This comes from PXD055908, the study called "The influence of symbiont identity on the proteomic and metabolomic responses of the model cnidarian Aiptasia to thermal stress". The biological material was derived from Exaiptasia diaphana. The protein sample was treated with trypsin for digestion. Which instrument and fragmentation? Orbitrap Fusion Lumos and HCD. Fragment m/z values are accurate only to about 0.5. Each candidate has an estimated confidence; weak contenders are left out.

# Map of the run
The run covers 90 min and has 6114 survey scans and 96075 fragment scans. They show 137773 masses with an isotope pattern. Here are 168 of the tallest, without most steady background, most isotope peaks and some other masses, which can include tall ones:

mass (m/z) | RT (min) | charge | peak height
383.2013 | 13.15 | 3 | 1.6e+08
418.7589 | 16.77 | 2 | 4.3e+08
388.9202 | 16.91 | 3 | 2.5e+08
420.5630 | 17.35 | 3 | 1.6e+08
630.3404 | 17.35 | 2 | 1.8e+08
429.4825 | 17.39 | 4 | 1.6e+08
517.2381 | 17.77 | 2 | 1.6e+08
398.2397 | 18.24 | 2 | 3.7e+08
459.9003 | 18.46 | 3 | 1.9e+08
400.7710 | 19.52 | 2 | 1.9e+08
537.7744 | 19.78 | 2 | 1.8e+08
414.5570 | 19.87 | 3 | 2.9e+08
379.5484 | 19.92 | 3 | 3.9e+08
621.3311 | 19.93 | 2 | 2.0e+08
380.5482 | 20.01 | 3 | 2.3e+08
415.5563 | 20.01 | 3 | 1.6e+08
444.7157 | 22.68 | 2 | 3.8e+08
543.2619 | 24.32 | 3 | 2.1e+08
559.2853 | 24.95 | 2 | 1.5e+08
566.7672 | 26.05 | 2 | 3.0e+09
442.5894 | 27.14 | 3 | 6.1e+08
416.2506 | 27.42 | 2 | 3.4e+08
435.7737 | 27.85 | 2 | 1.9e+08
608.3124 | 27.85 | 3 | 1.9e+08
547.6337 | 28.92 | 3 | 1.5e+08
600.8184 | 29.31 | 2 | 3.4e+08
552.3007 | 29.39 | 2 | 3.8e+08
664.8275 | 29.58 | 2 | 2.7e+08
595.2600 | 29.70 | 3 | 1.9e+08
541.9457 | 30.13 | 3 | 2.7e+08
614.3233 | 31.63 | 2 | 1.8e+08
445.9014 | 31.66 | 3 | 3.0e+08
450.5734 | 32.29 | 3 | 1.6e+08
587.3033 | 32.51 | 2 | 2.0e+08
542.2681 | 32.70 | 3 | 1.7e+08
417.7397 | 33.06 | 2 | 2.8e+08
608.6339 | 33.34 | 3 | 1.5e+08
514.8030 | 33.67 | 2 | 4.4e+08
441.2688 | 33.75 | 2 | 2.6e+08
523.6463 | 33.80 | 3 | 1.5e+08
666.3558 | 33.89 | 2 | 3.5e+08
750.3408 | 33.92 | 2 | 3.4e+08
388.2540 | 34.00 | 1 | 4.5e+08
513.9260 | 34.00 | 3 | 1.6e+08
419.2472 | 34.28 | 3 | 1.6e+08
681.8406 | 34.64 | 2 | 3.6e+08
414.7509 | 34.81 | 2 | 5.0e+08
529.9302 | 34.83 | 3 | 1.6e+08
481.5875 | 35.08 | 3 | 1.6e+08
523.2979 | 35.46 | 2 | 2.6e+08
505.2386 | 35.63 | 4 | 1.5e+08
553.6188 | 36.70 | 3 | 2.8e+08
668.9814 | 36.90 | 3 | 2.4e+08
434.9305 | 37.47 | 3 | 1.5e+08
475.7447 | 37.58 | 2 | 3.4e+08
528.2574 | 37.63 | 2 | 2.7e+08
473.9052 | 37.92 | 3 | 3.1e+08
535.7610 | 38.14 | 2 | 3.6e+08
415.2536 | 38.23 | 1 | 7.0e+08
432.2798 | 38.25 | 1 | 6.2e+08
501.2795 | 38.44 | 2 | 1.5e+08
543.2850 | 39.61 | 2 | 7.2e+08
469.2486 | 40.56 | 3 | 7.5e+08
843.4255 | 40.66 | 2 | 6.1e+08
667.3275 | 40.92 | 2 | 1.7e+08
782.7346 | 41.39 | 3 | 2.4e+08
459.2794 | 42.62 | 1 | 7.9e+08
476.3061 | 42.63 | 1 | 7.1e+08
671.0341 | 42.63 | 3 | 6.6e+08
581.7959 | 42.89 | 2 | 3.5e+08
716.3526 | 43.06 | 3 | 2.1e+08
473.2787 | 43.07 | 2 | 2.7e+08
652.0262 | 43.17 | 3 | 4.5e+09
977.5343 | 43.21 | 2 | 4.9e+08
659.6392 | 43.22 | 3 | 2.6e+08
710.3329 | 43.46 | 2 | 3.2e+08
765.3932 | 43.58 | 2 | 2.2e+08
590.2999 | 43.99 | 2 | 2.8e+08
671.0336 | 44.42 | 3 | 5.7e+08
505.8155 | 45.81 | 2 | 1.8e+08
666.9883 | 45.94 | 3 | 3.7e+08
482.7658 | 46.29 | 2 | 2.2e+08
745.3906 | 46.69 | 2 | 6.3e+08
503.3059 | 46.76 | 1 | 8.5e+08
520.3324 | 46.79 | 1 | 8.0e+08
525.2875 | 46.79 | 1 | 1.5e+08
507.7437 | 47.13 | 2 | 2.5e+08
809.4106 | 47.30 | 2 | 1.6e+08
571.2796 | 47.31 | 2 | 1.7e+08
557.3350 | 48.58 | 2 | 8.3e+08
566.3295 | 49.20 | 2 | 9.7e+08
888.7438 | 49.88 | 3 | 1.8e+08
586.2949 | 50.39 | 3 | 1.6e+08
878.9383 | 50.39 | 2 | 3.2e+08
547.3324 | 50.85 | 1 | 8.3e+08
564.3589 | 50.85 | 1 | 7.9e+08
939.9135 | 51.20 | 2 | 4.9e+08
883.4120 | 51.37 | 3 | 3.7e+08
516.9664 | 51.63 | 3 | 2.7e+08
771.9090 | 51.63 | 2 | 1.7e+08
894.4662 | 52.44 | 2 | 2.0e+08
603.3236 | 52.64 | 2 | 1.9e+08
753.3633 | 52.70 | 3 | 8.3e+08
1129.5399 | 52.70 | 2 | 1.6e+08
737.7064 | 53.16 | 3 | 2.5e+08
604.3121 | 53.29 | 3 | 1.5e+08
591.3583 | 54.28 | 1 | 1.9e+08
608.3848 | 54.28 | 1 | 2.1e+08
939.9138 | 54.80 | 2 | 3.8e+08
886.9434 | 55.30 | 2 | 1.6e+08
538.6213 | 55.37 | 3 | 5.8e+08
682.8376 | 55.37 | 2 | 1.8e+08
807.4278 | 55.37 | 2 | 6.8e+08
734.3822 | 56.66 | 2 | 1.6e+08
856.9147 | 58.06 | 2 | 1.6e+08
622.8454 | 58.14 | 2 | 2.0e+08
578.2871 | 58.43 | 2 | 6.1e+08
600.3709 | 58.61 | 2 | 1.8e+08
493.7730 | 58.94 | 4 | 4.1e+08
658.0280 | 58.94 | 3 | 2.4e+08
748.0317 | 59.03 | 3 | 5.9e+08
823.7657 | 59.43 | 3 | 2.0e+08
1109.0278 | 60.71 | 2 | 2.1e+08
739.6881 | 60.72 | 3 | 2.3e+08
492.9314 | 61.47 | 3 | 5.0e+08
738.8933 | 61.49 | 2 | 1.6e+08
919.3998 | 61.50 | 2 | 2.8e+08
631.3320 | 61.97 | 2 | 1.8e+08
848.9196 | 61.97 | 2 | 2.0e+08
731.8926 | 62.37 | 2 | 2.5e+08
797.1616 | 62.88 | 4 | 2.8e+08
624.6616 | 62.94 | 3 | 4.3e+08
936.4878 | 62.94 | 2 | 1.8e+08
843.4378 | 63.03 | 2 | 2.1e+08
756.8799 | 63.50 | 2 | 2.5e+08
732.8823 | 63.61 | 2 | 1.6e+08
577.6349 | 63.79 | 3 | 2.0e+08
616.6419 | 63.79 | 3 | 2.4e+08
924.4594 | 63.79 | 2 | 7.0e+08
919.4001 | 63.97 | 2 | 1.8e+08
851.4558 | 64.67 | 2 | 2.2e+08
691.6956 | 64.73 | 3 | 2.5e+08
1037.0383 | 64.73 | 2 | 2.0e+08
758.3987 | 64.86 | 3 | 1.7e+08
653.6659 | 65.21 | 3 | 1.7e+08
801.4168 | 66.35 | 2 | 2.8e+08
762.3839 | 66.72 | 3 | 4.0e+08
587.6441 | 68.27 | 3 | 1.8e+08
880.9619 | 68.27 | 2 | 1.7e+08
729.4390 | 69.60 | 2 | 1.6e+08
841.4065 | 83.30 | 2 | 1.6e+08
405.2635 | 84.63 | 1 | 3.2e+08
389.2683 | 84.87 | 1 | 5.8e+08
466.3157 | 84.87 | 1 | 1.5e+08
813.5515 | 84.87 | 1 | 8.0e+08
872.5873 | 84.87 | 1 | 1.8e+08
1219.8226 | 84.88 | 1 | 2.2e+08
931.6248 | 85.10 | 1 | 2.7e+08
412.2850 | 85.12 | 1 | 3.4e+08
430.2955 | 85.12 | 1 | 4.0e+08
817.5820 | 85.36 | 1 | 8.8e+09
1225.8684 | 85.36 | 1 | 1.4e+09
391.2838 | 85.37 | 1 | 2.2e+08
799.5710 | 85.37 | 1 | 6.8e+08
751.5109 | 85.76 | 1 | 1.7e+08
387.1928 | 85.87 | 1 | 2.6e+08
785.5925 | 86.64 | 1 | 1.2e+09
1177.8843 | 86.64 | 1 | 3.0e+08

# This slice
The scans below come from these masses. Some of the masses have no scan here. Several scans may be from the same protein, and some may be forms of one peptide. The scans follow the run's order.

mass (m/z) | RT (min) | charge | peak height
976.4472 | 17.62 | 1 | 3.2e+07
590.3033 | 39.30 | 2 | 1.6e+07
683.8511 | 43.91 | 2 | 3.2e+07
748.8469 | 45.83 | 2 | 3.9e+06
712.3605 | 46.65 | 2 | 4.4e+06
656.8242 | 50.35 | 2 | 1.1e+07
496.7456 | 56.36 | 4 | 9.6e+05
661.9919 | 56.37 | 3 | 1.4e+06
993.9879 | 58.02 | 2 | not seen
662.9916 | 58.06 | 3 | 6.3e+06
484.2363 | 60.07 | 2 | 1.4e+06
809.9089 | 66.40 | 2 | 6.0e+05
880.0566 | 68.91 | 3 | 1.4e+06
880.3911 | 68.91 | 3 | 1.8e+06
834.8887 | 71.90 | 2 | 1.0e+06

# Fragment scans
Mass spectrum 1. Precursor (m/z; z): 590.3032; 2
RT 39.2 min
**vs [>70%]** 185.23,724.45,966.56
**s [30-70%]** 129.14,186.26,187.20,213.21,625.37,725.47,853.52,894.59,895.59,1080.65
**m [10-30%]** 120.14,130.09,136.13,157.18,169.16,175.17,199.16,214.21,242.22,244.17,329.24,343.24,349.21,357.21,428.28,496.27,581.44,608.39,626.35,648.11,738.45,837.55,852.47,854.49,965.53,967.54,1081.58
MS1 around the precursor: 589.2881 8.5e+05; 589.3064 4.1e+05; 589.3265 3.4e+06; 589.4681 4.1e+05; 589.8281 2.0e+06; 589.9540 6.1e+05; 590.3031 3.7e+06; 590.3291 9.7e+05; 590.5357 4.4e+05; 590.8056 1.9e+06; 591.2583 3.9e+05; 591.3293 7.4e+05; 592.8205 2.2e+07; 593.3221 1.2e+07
Interpretation: VGEGIVEFSSR (confident, 99%)
Assigned peaks:
m/z 120.14: immonium F
m/z 129.14: a2+
m/z 157.18: b2+
m/z 175.17: y1+
m/z 244.17: y2-H2O+
m/z 343.24: b4+
m/z 349.21: y3+
m/z 428.28: a5+
m/z 496.27: y4+
m/z 581.44: parent-H2O++
m/z 608.39: y5-NH3+
m/z 625.37: y5+
m/z 626.35: y5+ iso1
m/z 724.45: y6+
m/z 725.47: y6+ iso1
m/z 837.55: y7+
m/z 894.59: y8+
m/z 895.59: y8+ iso1
m/z 1080.65: y10+
m/z 1081.58: y10+ iso1

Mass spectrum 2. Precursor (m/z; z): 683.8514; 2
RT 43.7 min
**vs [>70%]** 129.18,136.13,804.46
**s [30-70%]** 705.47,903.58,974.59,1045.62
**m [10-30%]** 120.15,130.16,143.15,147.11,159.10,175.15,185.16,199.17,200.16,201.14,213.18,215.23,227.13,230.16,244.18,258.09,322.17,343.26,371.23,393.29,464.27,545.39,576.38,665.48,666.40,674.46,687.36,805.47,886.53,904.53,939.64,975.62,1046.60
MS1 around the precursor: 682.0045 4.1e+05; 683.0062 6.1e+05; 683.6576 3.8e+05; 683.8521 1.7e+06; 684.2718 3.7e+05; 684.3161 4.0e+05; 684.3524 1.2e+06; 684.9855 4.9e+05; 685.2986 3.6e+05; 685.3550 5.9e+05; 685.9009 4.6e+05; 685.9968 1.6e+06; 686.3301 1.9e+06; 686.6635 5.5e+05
Interpretation: TGYAAVVENLSSR (confident, 99%)
Assigned peaks:
m/z 136.13: immonium Y
m/z 159.10: b2+
m/z 175.15: y1+
m/z 244.18: y2-H2O+
m/z 322.17: b3+
m/z 393.29: b4+
m/z 464.27: b5+
m/z 545.39: b6-H2O+
m/z 576.38: y5+
m/z 687.36: y6-H2O+
m/z 705.47: y6+
m/z 804.46: y7+
m/z 805.47: y7+ iso1
m/z 886.53: y8-NH3+
m/z 903.58: y8+
m/z 904.53: y8+ iso1
m/z 974.59: y9+
m/z 975.62: y9+ iso1
m/z 1045.62: y10+
m/z 1046.60: y10+ iso1

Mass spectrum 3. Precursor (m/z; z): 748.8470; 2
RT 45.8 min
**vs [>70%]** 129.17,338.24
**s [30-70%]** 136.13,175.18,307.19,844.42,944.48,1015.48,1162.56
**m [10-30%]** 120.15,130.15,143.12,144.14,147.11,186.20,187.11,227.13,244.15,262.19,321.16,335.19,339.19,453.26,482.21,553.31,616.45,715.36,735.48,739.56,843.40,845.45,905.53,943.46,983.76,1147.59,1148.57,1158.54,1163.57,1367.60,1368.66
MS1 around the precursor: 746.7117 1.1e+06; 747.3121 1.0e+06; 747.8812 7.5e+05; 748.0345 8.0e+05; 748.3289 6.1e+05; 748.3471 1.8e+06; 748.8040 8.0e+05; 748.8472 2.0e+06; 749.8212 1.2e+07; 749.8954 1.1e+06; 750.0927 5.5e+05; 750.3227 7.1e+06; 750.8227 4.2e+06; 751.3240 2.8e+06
Interpretation: KGYGFVEFDDYR via the M+1 peak (confident, 99%)
Assigned peaks:
m/z 120.15: immonium F
m/z 136.13: immonium Y
m/z 175.18: y1+
m/z 186.20: b2+
m/z 321.16: a3+ or y2-NH3+
m/z 338.24: y2+
m/z 453.26: y3+
m/z 553.31: b5+
m/z 715.36: y5+
m/z 739.56: parent-H2O++
m/z 844.42: y6+
m/z 845.45: y6+ iso1
m/z 943.46: y7+
m/z 1147.59: y9+
m/z 1148.57: y9+ iso1
m/z 1158.54: b10+
m/z 1367.60: y11+

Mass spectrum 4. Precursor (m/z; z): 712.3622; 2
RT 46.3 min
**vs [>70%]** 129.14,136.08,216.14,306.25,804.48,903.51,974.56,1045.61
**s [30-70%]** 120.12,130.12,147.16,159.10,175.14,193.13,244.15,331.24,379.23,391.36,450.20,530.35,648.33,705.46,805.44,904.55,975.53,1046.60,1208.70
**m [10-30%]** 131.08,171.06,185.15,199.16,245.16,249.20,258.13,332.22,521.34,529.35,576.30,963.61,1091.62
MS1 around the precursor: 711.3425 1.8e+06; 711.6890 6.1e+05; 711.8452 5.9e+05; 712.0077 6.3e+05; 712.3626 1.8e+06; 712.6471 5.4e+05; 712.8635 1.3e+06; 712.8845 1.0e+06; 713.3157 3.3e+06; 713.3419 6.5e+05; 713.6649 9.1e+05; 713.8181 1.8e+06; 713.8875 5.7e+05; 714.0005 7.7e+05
Compared with scan 2, this peptide measures about 57.02 Da heavier. Shared peaks include scan 2's y1+, y5+, y6+, y7+, y8+, y9+ and y10+. Shifted by that mass: scan 2's b2+ to 216.14, b3+ to 379.23, b4+ to 450.20, b5+ to 521.34.
Interpretation: (+57.02)-TGYAAVVENLSSR (probable, 90%)
Assigned peaks:
m/z 136.08: immonium Y
m/z 159.10: b1+
m/z 175.14: y1+
m/z 216.14: b2+
m/z 379.23: b3+
m/z 450.20: b4+
m/z 521.34: b5+
m/z 576.30: y5+
m/z 705.46: y6+
m/z 804.48: y7+
m/z 805.44: y7+ iso1
m/z 903.51: y8+
m/z 904.55: y8+ iso1
m/z 974.56: y9+
m/z 975.53: y9+ iso1
m/z 1045.61: y10+
m/z 1046.60: y10+ iso1
m/z 1208.70: y11+

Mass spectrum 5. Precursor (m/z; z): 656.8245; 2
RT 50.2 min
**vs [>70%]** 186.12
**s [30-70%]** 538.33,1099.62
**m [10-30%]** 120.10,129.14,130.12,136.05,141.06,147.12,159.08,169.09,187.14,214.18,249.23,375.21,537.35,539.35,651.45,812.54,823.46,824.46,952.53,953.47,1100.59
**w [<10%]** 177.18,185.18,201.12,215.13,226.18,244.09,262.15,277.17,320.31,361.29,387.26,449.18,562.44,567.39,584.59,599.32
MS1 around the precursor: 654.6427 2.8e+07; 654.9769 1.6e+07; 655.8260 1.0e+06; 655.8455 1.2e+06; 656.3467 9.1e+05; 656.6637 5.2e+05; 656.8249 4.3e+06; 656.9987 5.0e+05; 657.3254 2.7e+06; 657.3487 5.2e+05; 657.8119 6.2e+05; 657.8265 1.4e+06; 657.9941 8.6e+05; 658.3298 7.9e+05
Interpretation: NVFEGDIYLDK (confident, 99%)
Assigned peaks:
m/z 120.10: immonium F
m/z 129.14: y1-H2O+
m/z 136.05: immonium Y
m/z 147.12: y1+
m/z 186.12: a2+
m/z 214.18: b2+
m/z 244.09: y2-H2O+
m/z 262.15: y2+
m/z 361.29: b3+
m/z 375.21: y3+
m/z 538.33: y4+
m/z 539.35: y4+ iso1
m/z 651.45: y5+
m/z 823.46: y7+
m/z 824.46: y7+ iso1
m/z 952.53: y8+
m/z 953.47: y8+ iso1
m/z 1099.62: y9+
m/z 1100.59: y9+ iso1

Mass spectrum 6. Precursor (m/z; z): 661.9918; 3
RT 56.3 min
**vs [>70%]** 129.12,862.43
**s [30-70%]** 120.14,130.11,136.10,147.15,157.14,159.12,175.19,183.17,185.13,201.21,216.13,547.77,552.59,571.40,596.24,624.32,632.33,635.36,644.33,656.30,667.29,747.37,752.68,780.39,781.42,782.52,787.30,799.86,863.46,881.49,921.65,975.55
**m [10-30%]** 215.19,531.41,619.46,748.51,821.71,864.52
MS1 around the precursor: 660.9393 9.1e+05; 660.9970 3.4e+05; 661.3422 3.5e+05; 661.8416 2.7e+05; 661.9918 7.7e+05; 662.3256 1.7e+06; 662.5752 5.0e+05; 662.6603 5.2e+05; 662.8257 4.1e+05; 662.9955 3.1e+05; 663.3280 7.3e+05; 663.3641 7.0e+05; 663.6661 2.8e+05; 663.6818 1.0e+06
Interpretation: DDLHDAITKLDDTELGGR (confident, 99%)
Assigned peaks:
m/z 157.14: y1-H2O+
m/z 175.19: y1+
m/z 215.19: y2-NH3+
m/z 531.41: y5+
m/z 547.77: y15+++
m/z 552.59: y10++
m/z 596.24: b5+
m/z 619.46: b11++
m/z 632.33: y6+
m/z 656.30: parent-H2O+++
m/z 667.29: b6+
m/z 747.37: y7+
m/z 748.51: y7+ iso1
m/z 752.68: y14++
m/z 780.39: b7+
m/z 862.43: y8+
m/z 863.46: y8+ iso1
m/z 881.49: b8+
m/z 975.55: y9+

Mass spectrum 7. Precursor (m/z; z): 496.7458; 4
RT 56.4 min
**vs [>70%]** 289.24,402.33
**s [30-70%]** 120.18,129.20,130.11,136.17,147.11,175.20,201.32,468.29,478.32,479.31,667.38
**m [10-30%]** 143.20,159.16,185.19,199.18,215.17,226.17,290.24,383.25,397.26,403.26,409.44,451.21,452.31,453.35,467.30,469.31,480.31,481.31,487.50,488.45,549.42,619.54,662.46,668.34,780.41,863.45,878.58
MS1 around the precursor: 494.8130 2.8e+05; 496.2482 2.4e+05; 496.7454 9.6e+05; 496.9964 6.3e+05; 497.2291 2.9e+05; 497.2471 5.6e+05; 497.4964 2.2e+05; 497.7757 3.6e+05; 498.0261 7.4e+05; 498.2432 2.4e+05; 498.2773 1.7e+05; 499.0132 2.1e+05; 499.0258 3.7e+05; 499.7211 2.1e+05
The same neutral mass as scan 6, in a different charge state and at about the same time. Shared peaks include scan 6's b6+, b7+, b11++ and y1+.
Interpretation: DDLHDAITKLDDTELGGR (confident, 99%)
Assigned peaks:
m/z 175.20: y1+
m/z 215.17: y2-NH3+
m/z 289.24: y3+
m/z 402.33: y4+
m/z 403.26: y4+ iso1
m/z 488.45: y9++
m/z 619.54: b11++
m/z 667.38: b6+
m/z 780.41: b7+
m/z 863.45: b8-H2O+

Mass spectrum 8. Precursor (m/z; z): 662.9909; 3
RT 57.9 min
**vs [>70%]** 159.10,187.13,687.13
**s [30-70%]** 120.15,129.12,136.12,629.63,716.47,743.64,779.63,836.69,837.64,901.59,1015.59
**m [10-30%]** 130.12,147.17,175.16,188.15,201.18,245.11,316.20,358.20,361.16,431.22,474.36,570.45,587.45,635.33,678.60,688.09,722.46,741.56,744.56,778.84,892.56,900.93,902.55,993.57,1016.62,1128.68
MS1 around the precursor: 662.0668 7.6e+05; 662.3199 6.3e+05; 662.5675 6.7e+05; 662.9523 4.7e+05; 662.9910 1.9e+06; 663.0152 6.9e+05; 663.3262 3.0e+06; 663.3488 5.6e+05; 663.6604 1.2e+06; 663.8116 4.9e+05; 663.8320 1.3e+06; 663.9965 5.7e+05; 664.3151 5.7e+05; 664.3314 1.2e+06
Interpretation: DAEDAIDELNGKELLGER (confident, 99%)
Assigned peaks:
m/z 159.10: a2+
m/z 175.16: y1+
m/z 187.13: b2+
m/z 316.20: b3+
m/z 361.16: y3+
m/z 431.22: b4+
m/z 474.36: y4+
m/z 570.45: y5-NH3+
m/z 587.45: y5+
m/z 629.63: y11++
m/z 687.13: y12++
m/z 716.47: y6+
m/z 743.64: y13++
m/z 778.84: y14++
m/z 836.69: y15++
m/z 900.93: y16++
m/z 901.59: y8+
m/z 902.55: y8+ iso1
m/z 1015.59: y9+
m/z 1016.62: y9+ iso1
m/z 1128.68: y10+

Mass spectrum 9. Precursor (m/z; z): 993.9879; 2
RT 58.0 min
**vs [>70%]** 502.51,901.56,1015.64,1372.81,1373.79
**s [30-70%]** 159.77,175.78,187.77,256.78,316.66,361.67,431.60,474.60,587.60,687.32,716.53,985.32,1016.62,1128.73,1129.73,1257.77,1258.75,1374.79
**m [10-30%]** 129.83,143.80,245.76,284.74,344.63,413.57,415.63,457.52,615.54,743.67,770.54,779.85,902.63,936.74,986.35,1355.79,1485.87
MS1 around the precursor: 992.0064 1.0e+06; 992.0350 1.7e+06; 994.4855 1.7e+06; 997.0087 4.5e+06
The same neutral mass as scan 8, in a different charge state and at about the same time. Recurring here: scan 8's y4+, y5+, y6+, y8+, y9+, y10+, y12++ and y13++.
Interpretation: DAEDAIDELNGKELLGER (confident, 99%)
Assigned peaks:
m/z 457.52: y4-NH3+
m/z 474.60: y4+
m/z 502.51: b5+
m/z 587.60: y5+
m/z 615.54: b6+
m/z 687.32: y12++
m/z 716.53: y6+
m/z 743.67: y13++
m/z 901.56: y8+
m/z 902.63: y8+ iso1
m/z 936.74: y17++
m/z 985.32: parent-H2O++
m/z 1015.64: y9+
m/z 1016.62: y9+ iso1
m/z 1128.73: y10+
m/z 1129.73: y10+ iso1
m/z 1257.77: y11+
m/z 1258.75: y11+ iso1
m/z 1355.79: y12-NH3+
m/z 1372.81: y12+
m/z 1373.79: y12+ iso1
m/z 1485.87: y13+

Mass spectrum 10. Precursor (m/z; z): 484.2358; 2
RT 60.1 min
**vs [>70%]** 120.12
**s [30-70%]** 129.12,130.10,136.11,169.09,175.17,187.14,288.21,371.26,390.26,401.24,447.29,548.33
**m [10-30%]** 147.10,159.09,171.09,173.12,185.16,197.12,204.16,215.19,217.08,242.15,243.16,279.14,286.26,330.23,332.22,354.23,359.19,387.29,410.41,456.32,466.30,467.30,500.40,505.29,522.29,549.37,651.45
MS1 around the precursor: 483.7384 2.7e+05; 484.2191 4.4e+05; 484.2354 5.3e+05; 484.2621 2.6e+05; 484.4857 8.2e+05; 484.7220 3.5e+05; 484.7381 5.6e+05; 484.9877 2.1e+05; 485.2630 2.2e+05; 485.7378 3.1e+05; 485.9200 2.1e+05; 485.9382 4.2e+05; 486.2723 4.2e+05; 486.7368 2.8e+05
Interpretation: unidentified

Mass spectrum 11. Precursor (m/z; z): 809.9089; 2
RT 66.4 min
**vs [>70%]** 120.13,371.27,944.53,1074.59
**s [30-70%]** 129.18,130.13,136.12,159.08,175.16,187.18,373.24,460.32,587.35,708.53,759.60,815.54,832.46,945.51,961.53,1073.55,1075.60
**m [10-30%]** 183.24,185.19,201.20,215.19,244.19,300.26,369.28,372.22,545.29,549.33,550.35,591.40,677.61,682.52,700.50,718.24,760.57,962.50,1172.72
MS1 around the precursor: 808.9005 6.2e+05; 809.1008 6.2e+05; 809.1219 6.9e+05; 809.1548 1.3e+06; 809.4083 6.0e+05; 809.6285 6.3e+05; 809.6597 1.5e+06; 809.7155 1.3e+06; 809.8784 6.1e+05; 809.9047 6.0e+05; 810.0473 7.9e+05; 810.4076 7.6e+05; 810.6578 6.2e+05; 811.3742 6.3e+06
Interpretation: STENILEQLMSPTR (confident, 98%)
Assigned peaks:
m/z 175.16: y1+
m/z 300.26: b3-H2O+
m/z 373.24: y3+
m/z 460.32: y4+
m/z 545.29: b5+
m/z 591.40: y5+
m/z 832.46: y7+
m/z 961.53: y8+
m/z 962.50: y8+ iso1
m/z 1074.59: y9+
m/z 1075.60: y9+ iso1

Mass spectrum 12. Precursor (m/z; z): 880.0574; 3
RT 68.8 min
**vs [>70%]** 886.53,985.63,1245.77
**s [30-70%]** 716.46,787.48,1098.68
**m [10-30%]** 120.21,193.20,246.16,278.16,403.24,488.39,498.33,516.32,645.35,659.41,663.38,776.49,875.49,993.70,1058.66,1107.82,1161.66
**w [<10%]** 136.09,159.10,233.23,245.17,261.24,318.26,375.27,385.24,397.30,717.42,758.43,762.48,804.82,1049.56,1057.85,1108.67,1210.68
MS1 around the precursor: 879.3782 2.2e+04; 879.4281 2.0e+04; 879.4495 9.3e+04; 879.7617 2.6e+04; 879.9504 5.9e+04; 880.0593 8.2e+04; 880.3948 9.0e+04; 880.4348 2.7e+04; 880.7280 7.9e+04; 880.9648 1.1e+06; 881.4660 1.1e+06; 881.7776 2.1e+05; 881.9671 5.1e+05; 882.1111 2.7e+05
Interpretation: GYGFVEFDDYRDAEDAIDELNGK (probable, 90%)
Assigned peaks:
m/z 120.21: immonium F
m/z 136.09: immonium Y
m/z 193.20: a2+
m/z 278.16: b3+
m/z 318.26: y3+
m/z 397.30: a4+
m/z 645.35: y12++
m/z 804.82: y14++
m/z 993.70: y17++
m/z 1057.85: y18++
m/z 1098.68: y19-H2O++
m/z 1107.82: y19++

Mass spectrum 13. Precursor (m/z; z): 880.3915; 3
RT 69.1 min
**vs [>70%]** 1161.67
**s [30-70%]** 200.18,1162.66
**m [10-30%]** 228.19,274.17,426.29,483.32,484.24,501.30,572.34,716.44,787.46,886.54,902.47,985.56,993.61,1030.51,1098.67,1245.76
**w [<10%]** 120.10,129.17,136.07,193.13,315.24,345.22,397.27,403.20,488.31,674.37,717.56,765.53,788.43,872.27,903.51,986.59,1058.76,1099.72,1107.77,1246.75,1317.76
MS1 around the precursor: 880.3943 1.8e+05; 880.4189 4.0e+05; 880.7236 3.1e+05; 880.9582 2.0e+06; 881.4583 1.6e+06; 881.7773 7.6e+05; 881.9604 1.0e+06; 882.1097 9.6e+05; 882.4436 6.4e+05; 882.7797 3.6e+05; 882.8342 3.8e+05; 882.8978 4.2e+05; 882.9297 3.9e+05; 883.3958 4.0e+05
Interpretation: GYGFVEFDDYRDAEDAIDELNGK via the M+1 peak (possible, 50%); something unlisted (possible, 50%)
Assigned peaks:
m/z 120.10: immonium F
m/z 129.17: y1-H2O+
m/z 136.07: immonium Y
m/z 193.13: a2+
m/z 397.27: a4+
m/z 993.61: y17++
m/z 1030.51: b9+
m/z 1098.67: y19-H2O++
m/z 1107.77: y19++

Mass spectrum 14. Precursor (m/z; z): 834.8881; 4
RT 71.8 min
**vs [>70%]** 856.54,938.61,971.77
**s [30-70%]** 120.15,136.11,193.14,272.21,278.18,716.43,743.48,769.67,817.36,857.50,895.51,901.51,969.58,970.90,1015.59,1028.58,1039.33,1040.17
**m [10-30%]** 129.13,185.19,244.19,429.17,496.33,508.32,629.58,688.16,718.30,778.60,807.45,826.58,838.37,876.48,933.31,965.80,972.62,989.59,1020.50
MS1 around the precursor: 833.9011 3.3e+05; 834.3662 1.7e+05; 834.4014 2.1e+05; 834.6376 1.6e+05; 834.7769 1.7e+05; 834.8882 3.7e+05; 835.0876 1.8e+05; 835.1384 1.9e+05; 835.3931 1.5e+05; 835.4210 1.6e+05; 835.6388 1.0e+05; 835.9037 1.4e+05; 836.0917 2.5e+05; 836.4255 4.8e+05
Interpretation: GYGFVEFDDYRDAEDAIDELNGKELLGER via the M+1 peak (probable, 90%)
Assigned peaks:
m/z 120.15: immonium F
m/z 136.11: immonium Y
m/z 193.14: a2+
m/z 278.18: b3+
m/z 496.33: a5+
m/z 508.32: y9++
m/z 629.58: y11++
m/z 716.43: y6+
m/z 743.48: y13++
m/z 769.67: y20+++
m/z 826.58: y7-H2O+
m/z 895.51: y23+++
m/z 901.51: y8+
m/z 1015.59: y9+
m/z 1020.50: y26+++
m/z 1039.33: y27+++

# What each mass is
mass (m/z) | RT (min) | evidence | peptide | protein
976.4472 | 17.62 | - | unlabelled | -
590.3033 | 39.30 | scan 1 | VGEGIVEFSSR | RRM domain-containing protein (A0A913WV38)
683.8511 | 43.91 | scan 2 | TGYAAVVENLSSR | RRM domain-containing protein (A0A913WV38)
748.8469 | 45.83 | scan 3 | KGYGFVEFDDYR via the M+1 peak | RRM domain-containing protein (A0A913WV38)
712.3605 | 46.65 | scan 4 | (+57.02)-TGYAAVVENLSSR | RRM domain-containing protein (A0A913WV38)
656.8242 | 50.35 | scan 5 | NVFEGDIYLDK | Metalloendopeptidase (A0A913X823)
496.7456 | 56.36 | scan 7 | DDLHDAITKLDDTELGGR | RRM domain-containing protein (A0A913WV38)
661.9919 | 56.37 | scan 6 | DDLHDAITKLDDTELGGR | RRM domain-containing protein (A0A913WV38)
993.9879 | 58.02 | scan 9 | DAEDAIDELNGKELLGER | RRM domain-containing protein (A0A913WV38)
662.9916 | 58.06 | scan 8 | DAEDAIDELNGKELLGER | RRM domain-containing protein (A0A913WV38)
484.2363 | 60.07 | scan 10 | unlabelled | -
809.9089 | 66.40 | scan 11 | STENILEQLMSPTR | Metalloendopeptidase (A0A913X823)
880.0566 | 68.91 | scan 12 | GYGFVEFDDYRDAEDAIDELNGK | RRM domain-containing protein (A0A913WV38)
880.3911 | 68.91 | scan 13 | GYGFVEFDDYRDAEDAIDELNGK via the M+1 peak (uncertain) | RRM domain-containing protein (A0A913WV38), if the peptide is right
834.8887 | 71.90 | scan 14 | GYGFVEFDDYRDAEDAIDELNGKELLGER via the M+1 peak | RRM domain-containing protein (A0A913WV38)

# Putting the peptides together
- Scans 1, 2, 3, 4, 6, 7, 8, 9, 12 and 14: 7 peptides of RRM domain-containing protein (A0A913WV38). These scans cover residues 35-64, 120-132 and 158-186 of its 271 residues. Scan 13 may belong here too.
- Scans 5 and 11: 2 peptides of Metalloendopeptidase (A0A913X823). These scans cover residues 14-38 of its 280 residues.